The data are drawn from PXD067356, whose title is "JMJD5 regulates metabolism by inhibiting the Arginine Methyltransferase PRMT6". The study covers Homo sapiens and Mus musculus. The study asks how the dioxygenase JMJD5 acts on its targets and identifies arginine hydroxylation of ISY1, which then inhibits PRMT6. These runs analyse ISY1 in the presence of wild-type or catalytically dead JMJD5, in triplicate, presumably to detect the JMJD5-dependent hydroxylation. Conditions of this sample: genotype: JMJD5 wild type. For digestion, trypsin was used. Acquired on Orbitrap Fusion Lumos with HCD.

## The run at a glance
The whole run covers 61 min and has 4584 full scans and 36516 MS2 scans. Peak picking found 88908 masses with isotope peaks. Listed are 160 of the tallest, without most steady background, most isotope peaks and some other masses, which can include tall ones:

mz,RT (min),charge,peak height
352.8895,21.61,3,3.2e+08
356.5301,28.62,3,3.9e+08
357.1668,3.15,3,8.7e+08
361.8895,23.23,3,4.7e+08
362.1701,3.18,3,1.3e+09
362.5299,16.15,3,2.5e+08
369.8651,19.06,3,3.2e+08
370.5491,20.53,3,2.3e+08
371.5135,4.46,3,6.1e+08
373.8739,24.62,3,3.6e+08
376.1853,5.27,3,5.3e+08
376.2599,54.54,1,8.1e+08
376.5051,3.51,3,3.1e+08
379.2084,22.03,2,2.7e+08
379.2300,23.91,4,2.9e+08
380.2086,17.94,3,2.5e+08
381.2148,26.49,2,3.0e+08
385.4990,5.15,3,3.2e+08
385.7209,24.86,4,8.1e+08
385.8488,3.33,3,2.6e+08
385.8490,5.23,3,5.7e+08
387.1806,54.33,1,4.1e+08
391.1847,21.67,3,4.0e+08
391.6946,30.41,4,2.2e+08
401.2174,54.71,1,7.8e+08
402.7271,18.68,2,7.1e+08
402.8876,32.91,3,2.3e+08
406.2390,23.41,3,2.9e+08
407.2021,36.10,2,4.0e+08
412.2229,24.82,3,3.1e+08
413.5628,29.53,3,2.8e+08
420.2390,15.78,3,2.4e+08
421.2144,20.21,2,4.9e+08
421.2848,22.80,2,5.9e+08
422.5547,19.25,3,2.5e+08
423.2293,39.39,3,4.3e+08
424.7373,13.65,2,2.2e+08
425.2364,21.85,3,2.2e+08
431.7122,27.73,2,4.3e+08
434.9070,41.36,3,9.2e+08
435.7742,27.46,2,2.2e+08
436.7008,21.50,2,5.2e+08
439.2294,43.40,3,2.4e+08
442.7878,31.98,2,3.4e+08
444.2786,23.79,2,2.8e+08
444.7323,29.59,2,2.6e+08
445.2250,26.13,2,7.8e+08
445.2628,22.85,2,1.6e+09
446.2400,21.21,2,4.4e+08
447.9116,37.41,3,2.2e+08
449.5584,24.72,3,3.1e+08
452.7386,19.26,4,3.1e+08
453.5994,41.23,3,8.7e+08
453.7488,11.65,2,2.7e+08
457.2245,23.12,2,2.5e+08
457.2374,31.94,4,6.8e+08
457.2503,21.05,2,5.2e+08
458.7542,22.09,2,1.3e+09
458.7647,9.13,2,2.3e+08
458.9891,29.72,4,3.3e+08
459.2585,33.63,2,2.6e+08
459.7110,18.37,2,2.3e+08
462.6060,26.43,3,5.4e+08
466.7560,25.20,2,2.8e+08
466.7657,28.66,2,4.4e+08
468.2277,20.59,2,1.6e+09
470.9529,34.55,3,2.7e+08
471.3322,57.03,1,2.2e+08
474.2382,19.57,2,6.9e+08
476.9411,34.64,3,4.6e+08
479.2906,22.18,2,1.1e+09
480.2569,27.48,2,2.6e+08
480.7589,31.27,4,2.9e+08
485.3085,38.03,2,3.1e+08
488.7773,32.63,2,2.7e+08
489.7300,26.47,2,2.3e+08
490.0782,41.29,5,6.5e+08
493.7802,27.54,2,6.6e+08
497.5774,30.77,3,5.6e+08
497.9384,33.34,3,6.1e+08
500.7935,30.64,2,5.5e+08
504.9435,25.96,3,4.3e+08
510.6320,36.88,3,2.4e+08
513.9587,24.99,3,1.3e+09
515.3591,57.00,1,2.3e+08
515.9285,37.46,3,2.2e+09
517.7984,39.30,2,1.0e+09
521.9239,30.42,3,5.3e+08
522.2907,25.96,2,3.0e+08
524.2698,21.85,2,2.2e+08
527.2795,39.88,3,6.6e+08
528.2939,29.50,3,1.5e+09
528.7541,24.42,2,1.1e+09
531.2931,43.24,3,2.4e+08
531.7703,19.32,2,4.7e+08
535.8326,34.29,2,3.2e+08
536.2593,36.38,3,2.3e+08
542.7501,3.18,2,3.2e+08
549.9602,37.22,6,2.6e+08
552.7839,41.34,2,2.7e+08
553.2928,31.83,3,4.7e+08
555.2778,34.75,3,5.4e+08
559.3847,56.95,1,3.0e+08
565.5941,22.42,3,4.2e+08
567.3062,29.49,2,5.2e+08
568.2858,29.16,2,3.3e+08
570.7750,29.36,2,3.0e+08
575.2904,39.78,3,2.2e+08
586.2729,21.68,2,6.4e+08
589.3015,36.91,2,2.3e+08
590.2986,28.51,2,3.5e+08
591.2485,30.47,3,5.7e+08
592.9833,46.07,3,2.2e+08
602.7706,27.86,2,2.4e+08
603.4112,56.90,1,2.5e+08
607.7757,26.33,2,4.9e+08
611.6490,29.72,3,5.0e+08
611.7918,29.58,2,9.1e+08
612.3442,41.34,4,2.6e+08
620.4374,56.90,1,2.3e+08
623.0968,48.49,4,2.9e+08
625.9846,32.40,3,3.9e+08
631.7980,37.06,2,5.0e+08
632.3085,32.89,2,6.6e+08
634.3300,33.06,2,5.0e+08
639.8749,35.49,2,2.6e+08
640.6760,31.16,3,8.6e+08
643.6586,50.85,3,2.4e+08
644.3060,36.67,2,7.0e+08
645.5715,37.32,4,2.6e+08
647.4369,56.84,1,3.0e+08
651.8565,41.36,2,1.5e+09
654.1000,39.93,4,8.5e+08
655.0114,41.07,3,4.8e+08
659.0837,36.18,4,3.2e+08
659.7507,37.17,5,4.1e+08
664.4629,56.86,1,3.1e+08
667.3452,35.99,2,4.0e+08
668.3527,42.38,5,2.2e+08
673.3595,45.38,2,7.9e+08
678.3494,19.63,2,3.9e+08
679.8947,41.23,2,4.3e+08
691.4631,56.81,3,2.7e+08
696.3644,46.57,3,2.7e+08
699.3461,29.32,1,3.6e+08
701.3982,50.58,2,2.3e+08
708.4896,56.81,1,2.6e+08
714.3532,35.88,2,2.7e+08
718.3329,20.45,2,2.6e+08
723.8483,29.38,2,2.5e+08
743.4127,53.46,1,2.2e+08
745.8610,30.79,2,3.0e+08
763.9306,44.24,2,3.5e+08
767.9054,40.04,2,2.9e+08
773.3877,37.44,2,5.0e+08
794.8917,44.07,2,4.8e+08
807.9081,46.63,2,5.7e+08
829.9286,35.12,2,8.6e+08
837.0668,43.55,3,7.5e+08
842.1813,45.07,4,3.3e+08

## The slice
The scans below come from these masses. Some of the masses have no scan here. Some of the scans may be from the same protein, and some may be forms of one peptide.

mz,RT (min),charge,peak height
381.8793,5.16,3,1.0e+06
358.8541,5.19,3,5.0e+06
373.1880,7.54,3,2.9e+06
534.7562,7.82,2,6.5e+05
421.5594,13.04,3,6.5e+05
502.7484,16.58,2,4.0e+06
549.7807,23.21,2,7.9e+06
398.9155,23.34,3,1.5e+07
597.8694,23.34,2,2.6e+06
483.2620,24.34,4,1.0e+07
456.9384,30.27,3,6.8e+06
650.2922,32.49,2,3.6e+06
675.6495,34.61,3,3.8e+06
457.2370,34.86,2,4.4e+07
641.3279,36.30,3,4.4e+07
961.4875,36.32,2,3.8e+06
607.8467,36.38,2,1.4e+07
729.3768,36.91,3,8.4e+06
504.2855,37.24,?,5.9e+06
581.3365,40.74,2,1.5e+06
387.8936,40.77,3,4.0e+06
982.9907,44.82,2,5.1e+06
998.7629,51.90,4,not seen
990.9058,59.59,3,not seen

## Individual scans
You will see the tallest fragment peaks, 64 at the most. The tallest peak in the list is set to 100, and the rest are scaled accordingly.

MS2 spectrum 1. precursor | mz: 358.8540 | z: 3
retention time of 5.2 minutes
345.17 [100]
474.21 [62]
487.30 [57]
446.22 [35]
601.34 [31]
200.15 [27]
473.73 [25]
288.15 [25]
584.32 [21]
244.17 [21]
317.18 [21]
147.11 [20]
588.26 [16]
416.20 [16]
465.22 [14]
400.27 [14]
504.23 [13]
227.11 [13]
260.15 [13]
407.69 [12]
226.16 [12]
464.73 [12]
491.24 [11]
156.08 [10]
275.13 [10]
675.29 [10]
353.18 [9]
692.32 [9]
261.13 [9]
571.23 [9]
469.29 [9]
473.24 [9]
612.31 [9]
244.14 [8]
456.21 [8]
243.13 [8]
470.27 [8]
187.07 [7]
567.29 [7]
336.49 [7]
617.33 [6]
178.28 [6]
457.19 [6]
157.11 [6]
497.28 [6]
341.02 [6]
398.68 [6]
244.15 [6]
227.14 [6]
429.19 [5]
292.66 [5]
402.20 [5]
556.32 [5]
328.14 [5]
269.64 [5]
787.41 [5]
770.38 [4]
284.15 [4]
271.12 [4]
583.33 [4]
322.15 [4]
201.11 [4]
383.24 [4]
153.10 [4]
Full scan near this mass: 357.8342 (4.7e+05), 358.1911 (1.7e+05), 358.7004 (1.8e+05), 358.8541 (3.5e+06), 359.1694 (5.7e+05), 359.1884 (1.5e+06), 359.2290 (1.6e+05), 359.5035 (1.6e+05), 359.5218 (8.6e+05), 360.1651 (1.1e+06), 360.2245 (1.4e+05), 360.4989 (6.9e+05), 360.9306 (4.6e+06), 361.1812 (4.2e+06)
Interpreted peaks: 147.11 y1, 187.07 internal-GE, 226.16 y2-H2O, 227.14 y2-NH3, 244.14 internal-SR, 244.15 y4^2, 244.17 y2, 260.15 a2, 271.12 b2-NH3, 288.15 b2, 292.66 y5-NH3^2, 317.18 a3, 328.14 b3-NH3, 345.17 b3, 353.18 precursor-NH3^3, 383.24 y3-NH3, 400.27 y3, 407.69 b7-NH3^2, 416.20 b7^2, 446.22 a4, 456.21 b8-NH3^2, 457.19 b4-NH3, 464.73 b8^2, 469.29 y4-H2O, 470.27 y4-NH3, 474.21 b4, 487.30 y4, 571.23 b5-NH3, 583.33 y5-H2O, 584.32 y5-NH3, 588.26 b5, 601.34 y5, 675.29 b6, 770.38 y7-NH3, 787.41 y7
Assignment: RMGENSRPK, probability 99%
Source protein: Probable ubiquitin carboxyl-terminal hydrolase MINDY-4 (MINDY4, Q4G0A6)

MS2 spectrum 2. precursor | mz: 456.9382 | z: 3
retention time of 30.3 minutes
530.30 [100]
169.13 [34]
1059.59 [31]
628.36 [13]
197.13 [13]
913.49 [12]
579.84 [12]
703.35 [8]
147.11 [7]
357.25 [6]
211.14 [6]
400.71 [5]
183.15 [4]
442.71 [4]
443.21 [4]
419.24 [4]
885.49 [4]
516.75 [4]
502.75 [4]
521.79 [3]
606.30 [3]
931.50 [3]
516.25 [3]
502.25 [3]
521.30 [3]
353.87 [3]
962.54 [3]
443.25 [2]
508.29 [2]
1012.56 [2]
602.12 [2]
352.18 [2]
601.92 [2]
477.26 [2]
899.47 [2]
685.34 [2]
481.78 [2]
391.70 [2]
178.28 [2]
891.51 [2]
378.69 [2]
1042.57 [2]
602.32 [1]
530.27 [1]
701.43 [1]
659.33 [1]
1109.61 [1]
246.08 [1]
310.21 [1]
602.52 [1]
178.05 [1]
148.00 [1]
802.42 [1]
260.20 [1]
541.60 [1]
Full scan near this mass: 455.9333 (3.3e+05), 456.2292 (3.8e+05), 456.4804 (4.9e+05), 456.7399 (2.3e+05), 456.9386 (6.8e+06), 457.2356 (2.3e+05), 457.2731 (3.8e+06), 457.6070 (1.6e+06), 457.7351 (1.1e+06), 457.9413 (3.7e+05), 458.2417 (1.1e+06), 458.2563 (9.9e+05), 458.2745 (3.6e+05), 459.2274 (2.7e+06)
Interpreted peaks: 147.11 y1, 169.13 internal-PV-CO, 183.15 a2, 197.13 internal-PV, 211.14 b2, 260.20 y2, 310.21 b3, 353.87 y9^3, 357.25 y3, 419.24 y11^3, 481.78 y8^2, 521.30 y9-H2O^2, 521.79 y9-NH3^2, 530.30 y9^2, 579.84 y10^2, 628.36 y11^2, 703.35 internal-PANRYT, 891.51 y7, 962.54 y8, 1012.56 b9, 1042.57 y9-NH3, 1059.59 y9, 1109.61 b10
Assignment: IPVPANRYTPLK, probability 99%
Source protein: RNA-binding protein PNO1 (PNO1, Q9NRX1)

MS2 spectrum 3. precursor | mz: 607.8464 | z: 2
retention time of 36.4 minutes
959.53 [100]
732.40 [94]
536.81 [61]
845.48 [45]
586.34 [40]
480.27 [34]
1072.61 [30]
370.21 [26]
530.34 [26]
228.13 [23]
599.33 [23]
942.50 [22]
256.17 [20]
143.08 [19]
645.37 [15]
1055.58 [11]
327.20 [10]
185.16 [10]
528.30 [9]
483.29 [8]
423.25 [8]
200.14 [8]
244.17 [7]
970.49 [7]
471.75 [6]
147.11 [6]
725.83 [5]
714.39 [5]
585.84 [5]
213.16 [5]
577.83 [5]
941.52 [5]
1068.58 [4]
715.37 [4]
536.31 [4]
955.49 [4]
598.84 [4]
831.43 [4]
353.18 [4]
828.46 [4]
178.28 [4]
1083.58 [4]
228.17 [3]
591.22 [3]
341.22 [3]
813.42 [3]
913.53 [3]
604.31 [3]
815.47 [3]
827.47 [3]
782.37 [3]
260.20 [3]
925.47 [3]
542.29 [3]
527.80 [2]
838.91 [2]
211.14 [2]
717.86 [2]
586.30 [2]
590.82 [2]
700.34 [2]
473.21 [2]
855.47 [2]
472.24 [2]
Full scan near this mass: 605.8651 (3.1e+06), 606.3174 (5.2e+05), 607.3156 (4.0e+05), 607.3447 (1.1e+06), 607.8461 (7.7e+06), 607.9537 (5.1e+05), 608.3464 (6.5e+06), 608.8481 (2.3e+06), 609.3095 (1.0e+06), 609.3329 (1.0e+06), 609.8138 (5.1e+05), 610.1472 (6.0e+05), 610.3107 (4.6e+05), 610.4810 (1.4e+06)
Interpreted peaks: 143.08 b1, 147.11 y1, 200.14 internal-IN-CO, 228.13 internal-IN, 228.17 a2, 256.17 b2, 260.20 y2, 341.22 internal-INL, 353.18 b3-NH3, 370.21 b3, 423.25 y7^2, 471.75 y8-NH3^2, 473.21 internal-SDNR, 480.27 y8^2, 483.29 b4, 527.80 y9-H2O^2, 528.30 y9-NH3^2, 530.34 y4, 536.81 y9^2, 598.84 precursor-H2O^2, 599.33 precursor-NH3^2, 645.37 y5, 714.39 y6-H2O, 715.37 y6-NH3, 732.40 y6, 782.37 b7-NH3, 827.47 y7-H2O, 828.46 y7-NH3, 845.48 y7, 941.52 y8-H2O, 942.50 y8-NH3, 955.49 b8, 959.53 y8, 1055.58 y9-NH3, 1068.58 b9, 1072.61 y9
Assignment: (+43.01)-VINLSDNRLK, probability 70%
Source protein: Erbin (ERBIN, Q96RT1) (or a close relative), if the peptide is right

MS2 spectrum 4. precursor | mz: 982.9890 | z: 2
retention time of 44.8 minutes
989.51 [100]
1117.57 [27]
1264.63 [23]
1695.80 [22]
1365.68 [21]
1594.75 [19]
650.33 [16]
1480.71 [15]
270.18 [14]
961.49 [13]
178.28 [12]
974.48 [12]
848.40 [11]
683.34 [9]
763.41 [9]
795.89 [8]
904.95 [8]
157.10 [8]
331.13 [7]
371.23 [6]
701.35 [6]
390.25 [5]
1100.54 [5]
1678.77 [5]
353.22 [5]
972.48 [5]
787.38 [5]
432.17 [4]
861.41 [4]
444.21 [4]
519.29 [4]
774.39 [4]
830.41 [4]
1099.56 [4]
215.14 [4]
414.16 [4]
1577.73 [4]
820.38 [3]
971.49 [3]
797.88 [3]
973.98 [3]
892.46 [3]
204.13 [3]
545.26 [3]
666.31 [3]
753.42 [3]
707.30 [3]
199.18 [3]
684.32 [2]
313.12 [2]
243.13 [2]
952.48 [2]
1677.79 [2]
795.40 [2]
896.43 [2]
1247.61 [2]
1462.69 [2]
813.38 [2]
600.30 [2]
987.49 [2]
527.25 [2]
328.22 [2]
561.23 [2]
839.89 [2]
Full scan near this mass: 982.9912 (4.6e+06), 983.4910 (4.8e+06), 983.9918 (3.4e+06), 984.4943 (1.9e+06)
Interpreted peaks: 157.10 b1, 215.14 internal-IT, 243.13 internal-EI, 270.18 b2, 313.12 internal-TND-H2O, 331.13 internal-TND, 353.22 b3-H2O, 371.23 b3, 390.25 y3, 432.17 internal-TNDT, 444.21 internal-ITND, 519.29 y4, 600.30 b5, 650.33 y5, 683.34 y11^2, 684.32 b6-NH3, 701.35 b6, 763.41 y6, 797.88 y13^2, 830.41 b7-H2O, 839.89 y14-NH3^2, 892.46 y7, 896.43 y15-NH3^2, 904.95 y15^2, 971.49 y8-H2O, 972.48 y8-NH3, 973.98 precursor-H2O^2, 974.48 precursor-NH3^2, 989.51 y8, 1099.56 y9-H2O, 1100.54 y9-NH3, 1117.57 y9, 1247.61 y10-NH3, 1264.63 y10, 1365.68 y11, 1462.69 y12-H2O, 1480.71 y12, 1577.73 y13-NH3, 1594.75 y13, 1677.79 y14-H2O, 1678.77 y14-NH3, 1695.80 y14
Assignment: (+43.01)-LITNDTFQPEIMERSK, probability 80%
Source protein: Erbin (ERBIN, Q96RT1), if the peptide is right

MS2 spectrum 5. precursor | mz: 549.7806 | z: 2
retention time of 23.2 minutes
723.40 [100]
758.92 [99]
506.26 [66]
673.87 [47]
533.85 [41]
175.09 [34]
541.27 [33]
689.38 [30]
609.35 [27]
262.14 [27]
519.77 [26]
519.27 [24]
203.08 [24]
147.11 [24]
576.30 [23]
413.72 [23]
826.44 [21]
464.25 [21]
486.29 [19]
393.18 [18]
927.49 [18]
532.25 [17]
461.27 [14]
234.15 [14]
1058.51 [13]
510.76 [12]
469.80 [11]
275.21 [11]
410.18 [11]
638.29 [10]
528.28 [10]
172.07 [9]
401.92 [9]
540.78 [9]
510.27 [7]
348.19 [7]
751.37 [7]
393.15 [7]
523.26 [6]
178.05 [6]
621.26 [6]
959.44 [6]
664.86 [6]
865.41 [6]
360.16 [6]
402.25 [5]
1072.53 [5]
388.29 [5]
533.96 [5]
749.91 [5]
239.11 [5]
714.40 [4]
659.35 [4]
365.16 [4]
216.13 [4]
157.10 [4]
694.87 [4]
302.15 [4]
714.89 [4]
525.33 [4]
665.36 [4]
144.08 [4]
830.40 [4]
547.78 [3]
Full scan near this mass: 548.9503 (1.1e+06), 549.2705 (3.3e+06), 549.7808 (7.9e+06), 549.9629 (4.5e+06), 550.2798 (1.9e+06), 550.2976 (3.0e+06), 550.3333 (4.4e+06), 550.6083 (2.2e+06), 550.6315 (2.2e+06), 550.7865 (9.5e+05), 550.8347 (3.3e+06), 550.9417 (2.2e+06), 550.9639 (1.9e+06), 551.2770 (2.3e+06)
Interpreted peaks: 144.08 a1, 147.11 y1, 172.07 b1, 216.13 y2-H2O, 234.15 y2, 348.19 y3, 393.15 b3-NH3, 410.18 b3, 413.72 y7^2, 461.27 y4, 464.25 y8^2, 523.26 b4, 540.78 precursor-H2O^2, 541.27 precursor-NH3^2, 576.30 y5, 621.26 b5-NH3, 638.29 b5, 689.38 y6, 751.37 b6, 826.44 y7, 865.41 b7, 927.49 y8
Assignment: (+43.01)-QTHIDINSK, probability 85%
Source protein: Erbin (ERBIN, Q96RT1)

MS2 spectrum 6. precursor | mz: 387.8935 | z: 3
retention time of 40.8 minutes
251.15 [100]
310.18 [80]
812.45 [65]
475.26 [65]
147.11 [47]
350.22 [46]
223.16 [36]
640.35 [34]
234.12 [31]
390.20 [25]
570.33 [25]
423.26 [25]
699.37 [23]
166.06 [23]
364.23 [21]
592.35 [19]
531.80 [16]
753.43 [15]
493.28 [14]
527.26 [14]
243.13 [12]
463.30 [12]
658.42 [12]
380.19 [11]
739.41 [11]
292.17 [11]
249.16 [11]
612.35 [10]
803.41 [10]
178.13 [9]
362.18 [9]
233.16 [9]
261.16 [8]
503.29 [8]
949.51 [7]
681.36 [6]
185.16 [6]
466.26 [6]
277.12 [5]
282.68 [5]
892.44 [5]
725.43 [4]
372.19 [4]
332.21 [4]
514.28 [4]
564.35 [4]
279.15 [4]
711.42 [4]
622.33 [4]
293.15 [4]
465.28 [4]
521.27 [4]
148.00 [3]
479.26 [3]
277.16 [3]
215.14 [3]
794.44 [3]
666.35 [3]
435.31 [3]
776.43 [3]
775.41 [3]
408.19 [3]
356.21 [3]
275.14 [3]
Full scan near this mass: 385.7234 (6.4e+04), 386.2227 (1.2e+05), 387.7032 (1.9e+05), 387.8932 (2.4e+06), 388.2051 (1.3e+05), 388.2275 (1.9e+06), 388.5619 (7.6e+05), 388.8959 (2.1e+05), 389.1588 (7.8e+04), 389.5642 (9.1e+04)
Interpreted peaks: 147.11 y1, 185.16 a2, 215.14 internal-LE-CO, 223.16 internal-LH-CO, 233.16 internal-FL-CO, 243.13 internal-LE, 251.15 internal-LH, 261.16 internal-FL, 277.12 internal-EF, 277.16 y4-NH3^2, 292.17 y2-H2O, 293.15 y2-NH3, 310.18 y2, 332.21 b3-H2O, 350.22 b3, 362.18 internal-HLE-H2O, 364.23 internal-LHL, 372.19 internal-LEF-H2O, 380.19 internal-HLE, 390.20 internal-LEF, 423.26 y3, 435.31 a4, 463.30 b4, 466.26 y7-H2O^2, 475.26 y7^2, 493.28 internal-LHLE, 503.29 internal-LEFL, 527.26 internal-HLEF, 531.80 y8^2, 564.35 a5, 570.33 y4, 592.35 b5, 681.36 y5-H2O, 699.37 y5, 711.42 a6, 739.41 b6, 794.44 y6-H2O, 812.45 y6, 949.51 y7
Assignment: VLHLEFLYK, probability 99%
Source protein: Probable ubiquitin carboxyl-terminal hydrolase MINDY-4 (MINDY4, Q4G0A6)

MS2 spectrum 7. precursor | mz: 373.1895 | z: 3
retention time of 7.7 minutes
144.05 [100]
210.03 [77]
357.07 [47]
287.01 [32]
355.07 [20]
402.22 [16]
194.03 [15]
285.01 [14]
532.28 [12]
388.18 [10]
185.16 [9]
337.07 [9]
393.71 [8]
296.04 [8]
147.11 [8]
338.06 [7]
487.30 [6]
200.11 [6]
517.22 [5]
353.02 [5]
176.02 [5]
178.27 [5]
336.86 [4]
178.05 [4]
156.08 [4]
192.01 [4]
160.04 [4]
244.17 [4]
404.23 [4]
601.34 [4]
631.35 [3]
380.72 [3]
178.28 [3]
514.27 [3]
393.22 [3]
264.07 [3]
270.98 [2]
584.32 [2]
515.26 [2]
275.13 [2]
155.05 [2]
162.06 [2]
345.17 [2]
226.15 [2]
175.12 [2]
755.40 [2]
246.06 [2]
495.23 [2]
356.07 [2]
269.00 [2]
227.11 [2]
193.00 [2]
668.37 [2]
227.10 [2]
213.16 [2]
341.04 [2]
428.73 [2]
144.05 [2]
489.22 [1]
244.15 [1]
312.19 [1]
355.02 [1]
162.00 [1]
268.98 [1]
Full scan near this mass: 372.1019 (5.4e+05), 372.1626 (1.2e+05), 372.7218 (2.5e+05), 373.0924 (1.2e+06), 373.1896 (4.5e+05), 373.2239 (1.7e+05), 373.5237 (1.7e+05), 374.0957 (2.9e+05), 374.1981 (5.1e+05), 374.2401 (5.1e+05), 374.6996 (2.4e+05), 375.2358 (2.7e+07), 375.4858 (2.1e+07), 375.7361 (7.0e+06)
Interpreted peaks: 147.11 y1, 200.11 b1, 226.15 y2-H2O, 244.15 y4^2, 244.17 y2, 388.18 b3, 487.30 y4, 489.22 a4, 517.22 b4, 584.32 y5-NH3, 601.34 y5
Assignment: (+43.01)-RMGENSRPK, probability 35%
Source protein: Probable ubiquitin carboxyl-terminal hydrolase MINDY-4 (MINDY4, Q4G0A6), if the peptide is right

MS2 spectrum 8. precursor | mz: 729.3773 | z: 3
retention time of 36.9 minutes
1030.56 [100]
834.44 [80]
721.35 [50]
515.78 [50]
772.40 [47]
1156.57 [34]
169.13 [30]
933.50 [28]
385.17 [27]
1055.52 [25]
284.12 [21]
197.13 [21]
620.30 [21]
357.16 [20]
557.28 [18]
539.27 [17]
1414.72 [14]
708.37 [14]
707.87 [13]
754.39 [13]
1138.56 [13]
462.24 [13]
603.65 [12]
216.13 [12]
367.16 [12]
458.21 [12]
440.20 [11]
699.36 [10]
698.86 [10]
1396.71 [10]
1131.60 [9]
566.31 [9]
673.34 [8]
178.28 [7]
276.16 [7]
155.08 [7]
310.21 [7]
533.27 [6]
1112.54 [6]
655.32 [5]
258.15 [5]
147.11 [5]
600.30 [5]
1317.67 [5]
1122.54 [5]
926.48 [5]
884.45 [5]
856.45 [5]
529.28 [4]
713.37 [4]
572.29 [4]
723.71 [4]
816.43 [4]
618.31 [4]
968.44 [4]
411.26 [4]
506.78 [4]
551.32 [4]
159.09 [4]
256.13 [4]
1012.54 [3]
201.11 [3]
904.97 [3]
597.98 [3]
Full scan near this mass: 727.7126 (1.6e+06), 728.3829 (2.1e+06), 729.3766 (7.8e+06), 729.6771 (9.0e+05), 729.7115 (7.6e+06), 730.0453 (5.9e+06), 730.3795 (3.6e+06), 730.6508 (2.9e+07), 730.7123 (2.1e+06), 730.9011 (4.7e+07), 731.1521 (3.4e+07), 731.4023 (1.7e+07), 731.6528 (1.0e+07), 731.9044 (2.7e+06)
Interpreted peaks: 147.11 y1, 155.08 internal-PG, 159.09 W immonium, 169.13 internal-VP-CO, 197.13 internal-VP, 216.13 b2, 258.15 y2-H2O, 276.16 y2, 284.12 internal-PGE, 310.21 internal-PVL, 357.16 internal-PMQ, 385.17 internal-PGET, 411.26 internal-TPVL, 458.21 internal-PMQT, 462.24 y3, 506.78 y9-H2O^2, 515.78 y9^2, 533.27 y4, 557.28 internal-PMQTV, 566.31 y10^2, 572.29 b5, 618.31 b12-H2O^2, 620.30 y5, 655.32 b6-H2O, 673.34 b6, 698.86 y13-H2O^2, 699.36 y13-H2O^2 iso1, 707.87 y13^2, 708.37 y13^2 iso1, 721.35 y6, 723.71 precursor-NH3^3, 754.39 b7-H2O, 772.40 b7, 816.43 y7-H2O, 834.44 y7, 926.48 b9, 933.50 y8, 1012.54 y9-H2O, 1030.56 y9, 1055.52 b10, 1131.60 y10, 1138.56 b11-H2O, 1156.57 b11, 1317.67 y12, 1396.71 y13-H2O, 1414.72 y13
Assignment: SKPMQTVPGETPVLTSAWEK, probability 99%
Source protein: Probable ubiquitin carboxyl-terminal hydrolase MINDY-4 (MINDY4, Q4G0A6)

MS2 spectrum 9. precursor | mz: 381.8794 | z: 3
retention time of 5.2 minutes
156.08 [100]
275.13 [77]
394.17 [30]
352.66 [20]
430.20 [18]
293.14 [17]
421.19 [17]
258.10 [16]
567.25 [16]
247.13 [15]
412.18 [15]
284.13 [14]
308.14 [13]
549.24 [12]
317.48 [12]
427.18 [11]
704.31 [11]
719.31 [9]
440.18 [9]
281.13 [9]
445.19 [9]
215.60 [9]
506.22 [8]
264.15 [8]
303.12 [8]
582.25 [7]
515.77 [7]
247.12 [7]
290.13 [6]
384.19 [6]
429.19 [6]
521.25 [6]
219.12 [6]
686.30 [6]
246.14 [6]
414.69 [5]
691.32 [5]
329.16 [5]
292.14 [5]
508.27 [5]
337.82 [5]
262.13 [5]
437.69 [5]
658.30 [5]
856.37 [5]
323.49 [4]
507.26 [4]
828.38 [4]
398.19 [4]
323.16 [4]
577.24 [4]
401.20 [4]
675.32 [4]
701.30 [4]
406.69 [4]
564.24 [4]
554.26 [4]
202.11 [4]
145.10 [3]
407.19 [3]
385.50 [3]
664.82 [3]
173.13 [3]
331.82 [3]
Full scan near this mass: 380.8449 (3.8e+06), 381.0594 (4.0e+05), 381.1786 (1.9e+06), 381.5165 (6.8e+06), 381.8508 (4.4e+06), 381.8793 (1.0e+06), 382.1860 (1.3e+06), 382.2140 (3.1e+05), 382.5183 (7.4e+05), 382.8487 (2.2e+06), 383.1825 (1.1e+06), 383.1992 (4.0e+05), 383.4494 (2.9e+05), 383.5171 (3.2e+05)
Interpreted peaks: no assignments
Assignment: not identified

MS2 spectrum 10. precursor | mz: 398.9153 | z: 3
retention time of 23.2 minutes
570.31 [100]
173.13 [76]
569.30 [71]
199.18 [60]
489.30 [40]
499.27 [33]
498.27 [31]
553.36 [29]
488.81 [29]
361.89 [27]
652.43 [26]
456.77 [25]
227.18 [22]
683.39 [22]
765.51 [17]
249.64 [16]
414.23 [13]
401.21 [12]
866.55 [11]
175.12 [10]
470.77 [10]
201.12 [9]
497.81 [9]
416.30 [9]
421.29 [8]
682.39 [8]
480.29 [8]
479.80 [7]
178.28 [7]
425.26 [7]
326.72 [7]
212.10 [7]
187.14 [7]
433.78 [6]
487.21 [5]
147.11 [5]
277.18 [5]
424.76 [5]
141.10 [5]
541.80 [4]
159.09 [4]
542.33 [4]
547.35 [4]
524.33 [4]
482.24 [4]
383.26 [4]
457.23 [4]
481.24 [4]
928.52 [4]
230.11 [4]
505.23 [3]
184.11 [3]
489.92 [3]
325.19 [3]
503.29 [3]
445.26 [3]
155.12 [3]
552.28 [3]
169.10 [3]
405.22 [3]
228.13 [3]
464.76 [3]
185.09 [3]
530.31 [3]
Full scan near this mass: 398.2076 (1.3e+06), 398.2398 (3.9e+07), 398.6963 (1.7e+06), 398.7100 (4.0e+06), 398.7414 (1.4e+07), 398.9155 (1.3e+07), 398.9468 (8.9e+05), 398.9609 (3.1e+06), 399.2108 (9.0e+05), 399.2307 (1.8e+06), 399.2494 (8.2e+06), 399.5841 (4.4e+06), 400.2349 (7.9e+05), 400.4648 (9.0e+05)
Interpreted peaks: 147.11 y1, 173.13 a2, 201.12 b2, 277.18 y4^2, 326.72 y5^2, 383.26 y6^2, 416.30 y3, 433.78 y7^2, 488.81 y8-H2O^2, 489.30 y8-NH3^2, 497.81 y8^2, 547.35 y9^2, 553.36 y4, 652.43 y5, 765.51 y6, 866.55 y7
Assignment: TVQTIVHRLK, probability 99%
Source protein: Erbin (ERBIN, Q96RT1)
Looks chimeric with: IIAPPER (2+, m/z 398.24): 175.12 y1, 227.18 b2, 401.21 y3, 498.27 y4, 569.30 y5, 682.39 y6

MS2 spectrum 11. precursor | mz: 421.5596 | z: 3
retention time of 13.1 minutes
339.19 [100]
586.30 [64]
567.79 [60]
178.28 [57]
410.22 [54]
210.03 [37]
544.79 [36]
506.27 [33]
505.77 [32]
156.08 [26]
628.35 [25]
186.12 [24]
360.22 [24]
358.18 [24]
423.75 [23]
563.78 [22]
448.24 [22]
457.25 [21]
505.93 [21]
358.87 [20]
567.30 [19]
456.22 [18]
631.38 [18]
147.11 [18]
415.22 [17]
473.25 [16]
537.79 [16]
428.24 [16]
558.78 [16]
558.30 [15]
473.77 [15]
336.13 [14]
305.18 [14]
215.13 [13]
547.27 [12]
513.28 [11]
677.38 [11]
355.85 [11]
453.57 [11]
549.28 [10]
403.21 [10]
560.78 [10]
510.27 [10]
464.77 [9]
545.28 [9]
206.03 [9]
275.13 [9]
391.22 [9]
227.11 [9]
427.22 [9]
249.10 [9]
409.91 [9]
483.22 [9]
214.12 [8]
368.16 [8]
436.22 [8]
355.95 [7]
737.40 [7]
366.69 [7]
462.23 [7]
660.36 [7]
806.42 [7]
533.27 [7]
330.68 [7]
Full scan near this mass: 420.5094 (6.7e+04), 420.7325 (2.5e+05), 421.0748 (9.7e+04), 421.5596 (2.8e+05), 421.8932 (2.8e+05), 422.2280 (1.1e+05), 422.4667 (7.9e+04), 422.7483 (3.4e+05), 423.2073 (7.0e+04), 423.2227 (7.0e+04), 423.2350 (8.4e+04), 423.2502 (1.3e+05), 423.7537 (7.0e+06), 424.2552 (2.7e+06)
Interpreted peaks: 147.11 y1, 227.11 b2-NH3, 330.68 y5-NH3^2, 339.19 y5^2, 358.18 b3, 428.24 b7^2, 457.25 b4, 510.27 y8^2, 547.27 y4-NH3, 558.30 a5, 558.78 b9^2, 586.30 b5, 660.36 y5-NH3, 677.38 y5, 806.42 y6
Assignment: SRNVEIRTC(+57.02)K, probability 99%
Source protein: RNA-binding protein PNO1 (PNO1, Q9NRX1)

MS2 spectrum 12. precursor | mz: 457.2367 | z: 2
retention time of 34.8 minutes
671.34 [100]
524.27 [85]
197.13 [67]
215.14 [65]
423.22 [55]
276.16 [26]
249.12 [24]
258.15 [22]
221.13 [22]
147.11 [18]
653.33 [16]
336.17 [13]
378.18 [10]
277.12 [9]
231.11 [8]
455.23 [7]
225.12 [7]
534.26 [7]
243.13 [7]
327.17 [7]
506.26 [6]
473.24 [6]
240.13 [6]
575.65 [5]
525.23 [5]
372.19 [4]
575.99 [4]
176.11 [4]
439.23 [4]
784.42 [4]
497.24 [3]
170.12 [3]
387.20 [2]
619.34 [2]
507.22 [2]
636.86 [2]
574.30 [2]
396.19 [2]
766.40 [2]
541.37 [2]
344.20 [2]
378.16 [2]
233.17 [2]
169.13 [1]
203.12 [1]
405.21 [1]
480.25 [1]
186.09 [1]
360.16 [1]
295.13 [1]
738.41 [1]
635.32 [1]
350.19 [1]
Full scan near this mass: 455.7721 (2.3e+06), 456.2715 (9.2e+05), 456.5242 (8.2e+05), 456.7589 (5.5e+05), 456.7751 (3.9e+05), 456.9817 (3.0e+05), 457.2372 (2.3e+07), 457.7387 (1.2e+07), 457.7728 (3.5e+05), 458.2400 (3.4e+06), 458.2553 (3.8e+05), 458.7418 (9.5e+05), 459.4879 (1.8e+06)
Interpreted peaks: 147.11 y1, 215.14 a2, 221.13 internal-FT-CO, 225.12 b2-H2O, 231.11 internal-FT-H2O, 243.13 b2, 249.12 internal-FT, 258.15 y2-H2O, 276.16 y2, 277.12 internal-FE, 327.17 y5-H2O^2, 336.17 y5^2, 372.19 b3-H2O, 378.18 internal-FTF-H2O, 396.19 internal-FTF, 405.21 y3-H2O, 423.22 y3, 473.24 b4-H2O, 506.26 y4-H2O, 524.27 y4, 525.23 internal-FTFE, 653.33 y5-H2O, 671.34 y5, 784.42 y6
Assignment: EIFTFEK, probability 99%
Source protein: Erbin (ERBIN, Q96RT1)

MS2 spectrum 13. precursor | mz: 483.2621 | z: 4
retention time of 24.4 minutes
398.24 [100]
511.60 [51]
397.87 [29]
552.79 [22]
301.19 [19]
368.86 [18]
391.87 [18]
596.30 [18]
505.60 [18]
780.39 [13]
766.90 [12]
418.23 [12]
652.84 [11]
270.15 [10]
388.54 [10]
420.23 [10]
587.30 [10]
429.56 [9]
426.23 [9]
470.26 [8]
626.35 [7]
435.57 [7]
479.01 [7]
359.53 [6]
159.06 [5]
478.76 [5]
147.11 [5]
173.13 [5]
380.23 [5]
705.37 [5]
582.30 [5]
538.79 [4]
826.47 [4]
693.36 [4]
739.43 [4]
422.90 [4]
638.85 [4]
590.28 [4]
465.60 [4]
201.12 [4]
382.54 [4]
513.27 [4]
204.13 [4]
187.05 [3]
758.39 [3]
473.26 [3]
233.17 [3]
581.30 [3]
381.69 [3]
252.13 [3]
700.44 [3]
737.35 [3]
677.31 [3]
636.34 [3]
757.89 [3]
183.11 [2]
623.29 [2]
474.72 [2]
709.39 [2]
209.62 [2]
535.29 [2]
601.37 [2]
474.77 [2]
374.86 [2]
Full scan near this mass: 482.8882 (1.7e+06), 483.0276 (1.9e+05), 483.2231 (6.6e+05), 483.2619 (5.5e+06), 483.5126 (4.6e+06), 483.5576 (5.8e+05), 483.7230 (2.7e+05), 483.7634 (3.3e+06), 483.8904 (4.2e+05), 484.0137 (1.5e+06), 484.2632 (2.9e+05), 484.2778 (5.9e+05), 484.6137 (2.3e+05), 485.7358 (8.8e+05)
Interpreted peaks: 147.11 y1, 173.13 internal-SL-CO, 183.11 internal-SL-H2O, 201.12 internal-SL, 204.13 y2, 252.13 internal-PPG, 301.19 y3, 368.86 b10^3, 380.23 y4-H2O, 397.87 b11^3, 398.24 y4, 435.57 b12^3, 473.26 b13^3, 478.76 precursor-H2O^4, 479.01 precursor-NH3^4, 511.60 b14^3, 513.27 y5, 552.79 b10^2, 581.30 y11-H2O^2, 587.30 b11-H2O^2, 596.30 b11^2, 626.35 y6, 652.84 b12^2, 709.39 b13^2, 739.43 y7, 757.89 b14-H2O^2, 758.39 b14-NH3^2, 766.90 b14^2, 826.47 y8
Assignment: RPNARVGSEHSLLDPPGK, probability 90%
Source protein: Erbin (ERBIN, Q96RT1)

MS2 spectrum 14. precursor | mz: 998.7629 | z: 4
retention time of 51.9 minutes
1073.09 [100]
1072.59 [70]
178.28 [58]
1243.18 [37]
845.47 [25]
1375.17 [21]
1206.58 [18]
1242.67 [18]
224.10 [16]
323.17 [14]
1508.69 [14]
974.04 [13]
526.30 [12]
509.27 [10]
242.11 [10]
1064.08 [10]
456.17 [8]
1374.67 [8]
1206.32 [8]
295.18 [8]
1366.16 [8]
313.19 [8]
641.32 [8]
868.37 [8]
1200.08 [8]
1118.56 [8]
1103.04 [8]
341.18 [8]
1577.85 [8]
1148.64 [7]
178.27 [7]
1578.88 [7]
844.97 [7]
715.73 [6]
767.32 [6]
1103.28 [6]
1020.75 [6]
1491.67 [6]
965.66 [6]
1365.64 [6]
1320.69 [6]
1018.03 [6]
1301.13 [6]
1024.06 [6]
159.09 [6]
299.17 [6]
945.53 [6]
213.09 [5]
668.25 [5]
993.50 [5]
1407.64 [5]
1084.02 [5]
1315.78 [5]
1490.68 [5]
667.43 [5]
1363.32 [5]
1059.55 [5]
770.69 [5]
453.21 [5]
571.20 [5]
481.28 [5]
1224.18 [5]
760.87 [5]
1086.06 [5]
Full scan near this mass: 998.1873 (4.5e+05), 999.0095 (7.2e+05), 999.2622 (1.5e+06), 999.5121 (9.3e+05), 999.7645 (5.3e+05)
Interpreted peaks: 224.10 internal-PGS-H2O, 242.11 internal-PGS, 299.17 b3, 341.18 internal-PGSV, 456.17 internal-DPEN, 509.27 b5-NH3, 526.30 b5, 641.32 b6, 668.25 internal-PENDPD, 1024.06 y18^2, 1064.08 y19-NH3^2, 1072.59 y19^2, 1073.09 y19^2 iso1, 1148.64 y9, 1242.67 y23^2, 1243.18 y23^2 iso1, 1407.64 b13, 1490.68 b14-H2O, 1491.67 b14-NH3, 1508.69 b14, 1577.85 y13
Assignment: GLQNIDPENDPDVTPGSVPTGPTINTTIQDVNRYLLK, probability 90%
Source protein: Trinucleotide repeat-containing gene 6C protein (TNRC6C, Q9HCJ0)

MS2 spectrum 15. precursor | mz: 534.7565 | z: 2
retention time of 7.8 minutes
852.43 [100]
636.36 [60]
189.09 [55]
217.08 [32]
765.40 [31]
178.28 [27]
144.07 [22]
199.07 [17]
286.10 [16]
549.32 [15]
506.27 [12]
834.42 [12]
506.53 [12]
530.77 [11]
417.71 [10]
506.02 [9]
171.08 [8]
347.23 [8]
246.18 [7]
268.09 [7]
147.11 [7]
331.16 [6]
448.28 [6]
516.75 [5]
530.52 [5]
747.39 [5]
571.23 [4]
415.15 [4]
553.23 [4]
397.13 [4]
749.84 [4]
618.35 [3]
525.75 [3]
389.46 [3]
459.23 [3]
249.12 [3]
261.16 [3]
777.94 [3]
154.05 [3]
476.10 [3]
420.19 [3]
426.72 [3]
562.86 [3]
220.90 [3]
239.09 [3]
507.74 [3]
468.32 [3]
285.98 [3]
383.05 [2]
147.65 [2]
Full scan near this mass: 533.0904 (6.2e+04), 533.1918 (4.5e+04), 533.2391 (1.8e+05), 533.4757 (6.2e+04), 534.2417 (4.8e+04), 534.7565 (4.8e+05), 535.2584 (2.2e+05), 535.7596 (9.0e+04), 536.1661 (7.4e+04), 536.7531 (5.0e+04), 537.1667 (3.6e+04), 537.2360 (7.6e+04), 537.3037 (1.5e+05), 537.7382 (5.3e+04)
Interpreted peaks: 147.11 y1, 189.09 a2, 199.07 b2-H2O, 217.08 b2, 246.18 y2, 286.10 b3-H2O, 347.23 y3, 415.15 b4-H2O, 417.71 y8-H2O^2, 426.72 y8^2, 448.28 y4, 525.75 precursor-H2O^2, 549.32 y5, 618.35 y6-H2O, 636.36 y6, 747.39 y7-H2O, 765.40 y7, 834.42 y8-H2O, 852.43 y8
Assignment: DTSESTTTVK, probability 99%
Source protein: a variant or close relative of Erbin (ERBIN, Q96RT1)

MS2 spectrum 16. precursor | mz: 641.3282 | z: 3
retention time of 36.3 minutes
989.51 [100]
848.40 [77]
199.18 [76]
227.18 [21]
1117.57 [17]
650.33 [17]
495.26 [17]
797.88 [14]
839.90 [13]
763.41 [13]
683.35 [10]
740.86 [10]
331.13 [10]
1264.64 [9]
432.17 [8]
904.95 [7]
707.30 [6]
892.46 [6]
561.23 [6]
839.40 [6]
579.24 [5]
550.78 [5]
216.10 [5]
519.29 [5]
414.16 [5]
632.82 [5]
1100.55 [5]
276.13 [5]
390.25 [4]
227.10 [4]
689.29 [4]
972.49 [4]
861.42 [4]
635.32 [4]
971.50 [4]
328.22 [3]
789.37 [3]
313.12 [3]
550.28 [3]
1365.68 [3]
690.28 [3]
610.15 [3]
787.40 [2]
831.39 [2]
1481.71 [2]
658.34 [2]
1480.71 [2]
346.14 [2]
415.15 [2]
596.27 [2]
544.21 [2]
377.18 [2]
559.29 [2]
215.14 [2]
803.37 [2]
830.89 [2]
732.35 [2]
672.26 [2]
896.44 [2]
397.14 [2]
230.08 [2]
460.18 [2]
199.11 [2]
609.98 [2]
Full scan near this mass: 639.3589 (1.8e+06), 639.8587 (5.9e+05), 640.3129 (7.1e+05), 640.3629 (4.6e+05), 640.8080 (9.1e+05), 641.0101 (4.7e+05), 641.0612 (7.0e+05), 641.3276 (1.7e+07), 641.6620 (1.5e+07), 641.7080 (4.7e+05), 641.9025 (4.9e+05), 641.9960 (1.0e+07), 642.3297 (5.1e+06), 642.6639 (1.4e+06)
Interpreted peaks: 199.11 internal-PE-CO, 199.18 a2, 215.14 internal-IT, 216.10 internal-TN, 227.10 internal-PE, 227.18 b2, 230.08 internal-ND, 276.13 internal-FQ, 313.12 internal-TND-H2O, 328.22 b3, 331.13 internal-TND, 377.18 internal-TFQ, 390.25 y3, 432.17 internal-TNDT, 495.26 y8^2, 519.29 y4, 550.28 y9-H2O^2, 550.78 y9-NH3^2, 559.29 y9^2, 632.82 y10^2, 635.32 precursor-H2O^3, 650.33 y5, 658.34 b6, 683.35 y11^2, 732.35 y12-NH3^2, 740.86 y12^2, 763.41 y6, 787.40 b7-H2O, 789.37 y13-NH3^2, 797.88 y13^2, 839.40 y14-H2O^2, 839.90 y14-NH3^2, 848.40 y14^2, 892.46 y7, 896.44 y15-NH3^2, 904.95 y15^2, 971.50 y8-H2O, 972.49 y8-NH3, 989.51 y8, 1100.55 y9-NH3, 1117.57 y9, 1264.64 y10, 1365.68 y11, 1480.71 y12, 1481.71 y12 iso1
Assignment: LITNDTFQPEIMERSK, probability 99%
Source protein: Erbin (ERBIN, Q96RT1)

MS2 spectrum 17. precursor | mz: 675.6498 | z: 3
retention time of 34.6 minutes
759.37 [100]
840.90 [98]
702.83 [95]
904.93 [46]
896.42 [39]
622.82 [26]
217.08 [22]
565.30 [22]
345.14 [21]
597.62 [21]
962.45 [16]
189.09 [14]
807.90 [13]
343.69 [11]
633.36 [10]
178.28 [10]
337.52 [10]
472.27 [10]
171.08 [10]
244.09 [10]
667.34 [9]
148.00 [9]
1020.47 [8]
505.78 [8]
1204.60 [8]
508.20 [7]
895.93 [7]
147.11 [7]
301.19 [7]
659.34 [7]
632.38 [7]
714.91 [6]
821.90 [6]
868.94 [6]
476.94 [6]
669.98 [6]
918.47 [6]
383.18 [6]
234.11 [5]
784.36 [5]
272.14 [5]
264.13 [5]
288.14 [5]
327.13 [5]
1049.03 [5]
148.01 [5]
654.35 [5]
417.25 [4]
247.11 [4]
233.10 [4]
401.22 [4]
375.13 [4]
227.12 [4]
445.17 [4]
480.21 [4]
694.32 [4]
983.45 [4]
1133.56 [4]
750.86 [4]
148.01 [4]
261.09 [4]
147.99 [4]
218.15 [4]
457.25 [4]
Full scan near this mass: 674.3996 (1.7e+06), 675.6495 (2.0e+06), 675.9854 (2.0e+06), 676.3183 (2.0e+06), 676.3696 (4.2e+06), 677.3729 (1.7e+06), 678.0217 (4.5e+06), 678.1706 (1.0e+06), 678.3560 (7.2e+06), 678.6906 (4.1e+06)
Interpreted peaks: 189.09 a2, 217.08 b2, 244.09 internal-DQ, 327.13 b3-H2O, 345.14 b3, 417.25 y3, 472.27 y7^2, 480.21 a4, 508.20 b4, 565.30 y9^2, 622.82 y10^2, 694.32 y11-NH3^2, 702.83 y11^2, 750.86 y12-NH3^2, 759.37 y12^2, 840.90 y13^2, 895.93 y14-H2O^2, 896.42 y14-NH3^2, 904.93 y14^2, 962.45 y15^2
Assignment: TDQYLC(+57.02)DADRLQEREL, probability 99%
Source protein: 5-taurinomethyluridine-[tRNA] synthase subunit MTO1, mitochondrial (MTO1, Q9Y2Z2)

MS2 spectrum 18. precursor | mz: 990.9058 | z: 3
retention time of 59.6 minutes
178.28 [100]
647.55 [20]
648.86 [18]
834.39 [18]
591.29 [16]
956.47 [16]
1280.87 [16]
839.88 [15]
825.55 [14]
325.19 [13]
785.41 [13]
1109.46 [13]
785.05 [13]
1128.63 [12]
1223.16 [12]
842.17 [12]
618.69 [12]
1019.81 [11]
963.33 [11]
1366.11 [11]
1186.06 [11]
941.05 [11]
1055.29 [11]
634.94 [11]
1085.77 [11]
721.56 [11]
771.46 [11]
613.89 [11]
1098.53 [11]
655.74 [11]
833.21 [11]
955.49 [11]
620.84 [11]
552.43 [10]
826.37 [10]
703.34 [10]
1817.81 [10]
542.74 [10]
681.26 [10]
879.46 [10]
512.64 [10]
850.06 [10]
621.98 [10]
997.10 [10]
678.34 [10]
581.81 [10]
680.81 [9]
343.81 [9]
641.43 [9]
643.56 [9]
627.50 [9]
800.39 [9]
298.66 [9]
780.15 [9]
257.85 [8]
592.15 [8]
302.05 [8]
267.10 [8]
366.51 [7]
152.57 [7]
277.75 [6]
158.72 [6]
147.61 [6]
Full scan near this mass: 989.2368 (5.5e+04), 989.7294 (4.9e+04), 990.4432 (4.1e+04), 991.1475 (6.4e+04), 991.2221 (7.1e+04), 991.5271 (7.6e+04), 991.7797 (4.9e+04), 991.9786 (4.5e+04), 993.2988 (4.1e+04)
Interpreted peaks: no assignments
Assignment: unknown

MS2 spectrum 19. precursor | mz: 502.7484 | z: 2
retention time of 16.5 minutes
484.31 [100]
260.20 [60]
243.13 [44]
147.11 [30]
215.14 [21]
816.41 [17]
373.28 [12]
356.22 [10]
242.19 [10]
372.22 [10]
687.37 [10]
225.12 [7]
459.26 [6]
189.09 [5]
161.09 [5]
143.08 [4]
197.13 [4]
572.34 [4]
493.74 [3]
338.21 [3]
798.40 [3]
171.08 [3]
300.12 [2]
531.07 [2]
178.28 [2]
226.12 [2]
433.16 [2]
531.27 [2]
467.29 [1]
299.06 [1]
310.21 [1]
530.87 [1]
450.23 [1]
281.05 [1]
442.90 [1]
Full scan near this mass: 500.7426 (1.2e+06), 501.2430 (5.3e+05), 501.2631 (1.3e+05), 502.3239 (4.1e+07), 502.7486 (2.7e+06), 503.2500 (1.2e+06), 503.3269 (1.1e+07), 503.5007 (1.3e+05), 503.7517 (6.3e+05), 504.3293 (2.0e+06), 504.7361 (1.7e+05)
Interpreted peaks: 147.11 y1, 161.09 a2, 171.08 b2-H2O, 189.09 b2, 300.12 b3-H2O, 372.22 y3, 433.16 b4, 450.23 y8-H2O^2, 459.26 y4, 493.74 precursor-H2O^2, 572.34 y5, 687.37 y6, 798.40 y7-H2O, 816.41 y7
Assignment: STEDLSPQK, probability 99%
Source protein: Erbin (ERBIN, Q96RT1)

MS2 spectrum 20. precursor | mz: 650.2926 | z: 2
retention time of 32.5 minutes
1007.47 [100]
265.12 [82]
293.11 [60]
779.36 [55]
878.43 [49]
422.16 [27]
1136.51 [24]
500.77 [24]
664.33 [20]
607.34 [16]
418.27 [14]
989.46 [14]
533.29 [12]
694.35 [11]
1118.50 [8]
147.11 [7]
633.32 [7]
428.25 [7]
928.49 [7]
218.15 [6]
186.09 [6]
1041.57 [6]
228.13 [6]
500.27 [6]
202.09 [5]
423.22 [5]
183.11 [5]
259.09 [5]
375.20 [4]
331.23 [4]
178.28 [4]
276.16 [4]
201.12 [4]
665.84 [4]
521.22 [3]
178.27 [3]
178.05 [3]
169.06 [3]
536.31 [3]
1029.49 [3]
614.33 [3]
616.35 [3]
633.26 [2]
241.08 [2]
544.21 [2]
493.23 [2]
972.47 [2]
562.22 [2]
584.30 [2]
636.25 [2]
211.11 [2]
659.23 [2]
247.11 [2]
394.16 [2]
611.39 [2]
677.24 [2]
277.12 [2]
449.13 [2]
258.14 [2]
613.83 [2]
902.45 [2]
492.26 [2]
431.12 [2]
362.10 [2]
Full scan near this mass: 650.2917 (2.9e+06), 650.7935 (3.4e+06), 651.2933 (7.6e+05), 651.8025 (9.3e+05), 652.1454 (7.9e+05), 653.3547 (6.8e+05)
Interpreted peaks: 147.11 y1, 201.12 y2-NH3, 218.15 y2, 241.08 internal-EE-H2O, 258.14 y5-H2O^2, 259.09 internal-EE, 265.12 a2, 293.11 b2, 331.23 y3, 362.10 internal-DMD, 394.16 a3, 418.27 y4, 422.16 b3, 449.13 internal-DMDS, 493.23 a4, 521.22 b4, 533.29 y5, 636.25 b5, 664.33 y6, 779.36 y7, 878.43 y8, 989.46 y9-H2O, 1007.47 y9, 1118.50 y10-H2O, 1136.51 y10
Assignment: YEEVDMDSLAK, probability 99%
Source protein: 5-taurinomethyluridine-[tRNA] synthase subunit MTO1, mitochondrial (MTO1, Q9Y2Z2)

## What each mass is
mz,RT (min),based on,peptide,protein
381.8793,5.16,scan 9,no label,-
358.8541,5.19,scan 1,RMGENSRPK,MINDY4
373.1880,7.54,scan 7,(+43.01)-RMGENSRPK (only a guess),"MINDY4, if the peptide is right"
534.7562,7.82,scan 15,DTSESTTTVK,a variant or close relative of ERBIN
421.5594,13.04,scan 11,SRNVEIRTC(+57.02)K,PNO1
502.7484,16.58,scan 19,STEDLSPQK,ERBIN
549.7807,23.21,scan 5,(+43.01)-QTHIDINSK,ERBIN
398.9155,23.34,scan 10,TVQTIVHRLK,ERBIN
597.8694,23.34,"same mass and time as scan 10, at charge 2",TVQTIVHRLK,ERBIN
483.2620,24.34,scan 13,RPNARVGSEHSLLDPPGK,ERBIN
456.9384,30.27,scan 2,IPVPANRYTPLK,PNO1
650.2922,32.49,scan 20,YEEVDMDSLAK,MTO1
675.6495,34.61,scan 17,TDQYLC(+57.02)DADRLQEREL,MTO1
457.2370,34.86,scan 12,EIFTFEK,ERBIN
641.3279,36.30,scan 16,LITNDTFQPEIMERSK,ERBIN
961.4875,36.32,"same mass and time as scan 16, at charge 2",LITNDTFQPEIMERSK,ERBIN
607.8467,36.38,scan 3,(+43.01)-VINLSDNRLK (uncertain),"ERBIN (or a close relative), if the peptide is right"
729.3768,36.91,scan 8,SKPMQTVPGETPVLTSAWEK,MINDY4
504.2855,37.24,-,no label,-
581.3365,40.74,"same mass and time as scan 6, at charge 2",VLHLEFLYK,MINDY4
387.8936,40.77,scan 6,VLHLEFLYK,MINDY4
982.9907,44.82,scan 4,(+43.01)-LITNDTFQPEIMERSK (uncertain),"ERBIN, if the peptide is right"
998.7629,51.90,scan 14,GLQNIDPENDPDVTPGSVPTGPTINTTIQDVNRYLLK,TNRC6C
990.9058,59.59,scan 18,no label,-

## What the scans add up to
- Scans 1, 6 and 8: 3 peptides of Probable ubiquitin carboxyl-terminal hydrolase MINDY-4 (MINDY4, Q4G0A6). These scans cover residues 50-58, 162-181 and 195-203 of its 757 residues. Scan 7 may belong here too.
- Scans 2 and 11: 2 peptides of RNA-binding protein PNO1 (PNO1, Q9NRX1). These scans cover residues 78-89 and 113-122 of its 252 residues.
- Scans 5, 10, 12, 13, 15, 16 and 19: 7 peptides of Erbin (ERBIN, Q96RT1) or of its close relatives. Scans 3 and 4 may belong here too.
- Scans 17 and 20: 2 peptides of 5-taurinomethyluridine-[tRNA] synthase subunit MTO1, mitochondrial (MTO1, Q9Y2Z2). These scans cover residues 578-588 and 702-717 of its 717 residues.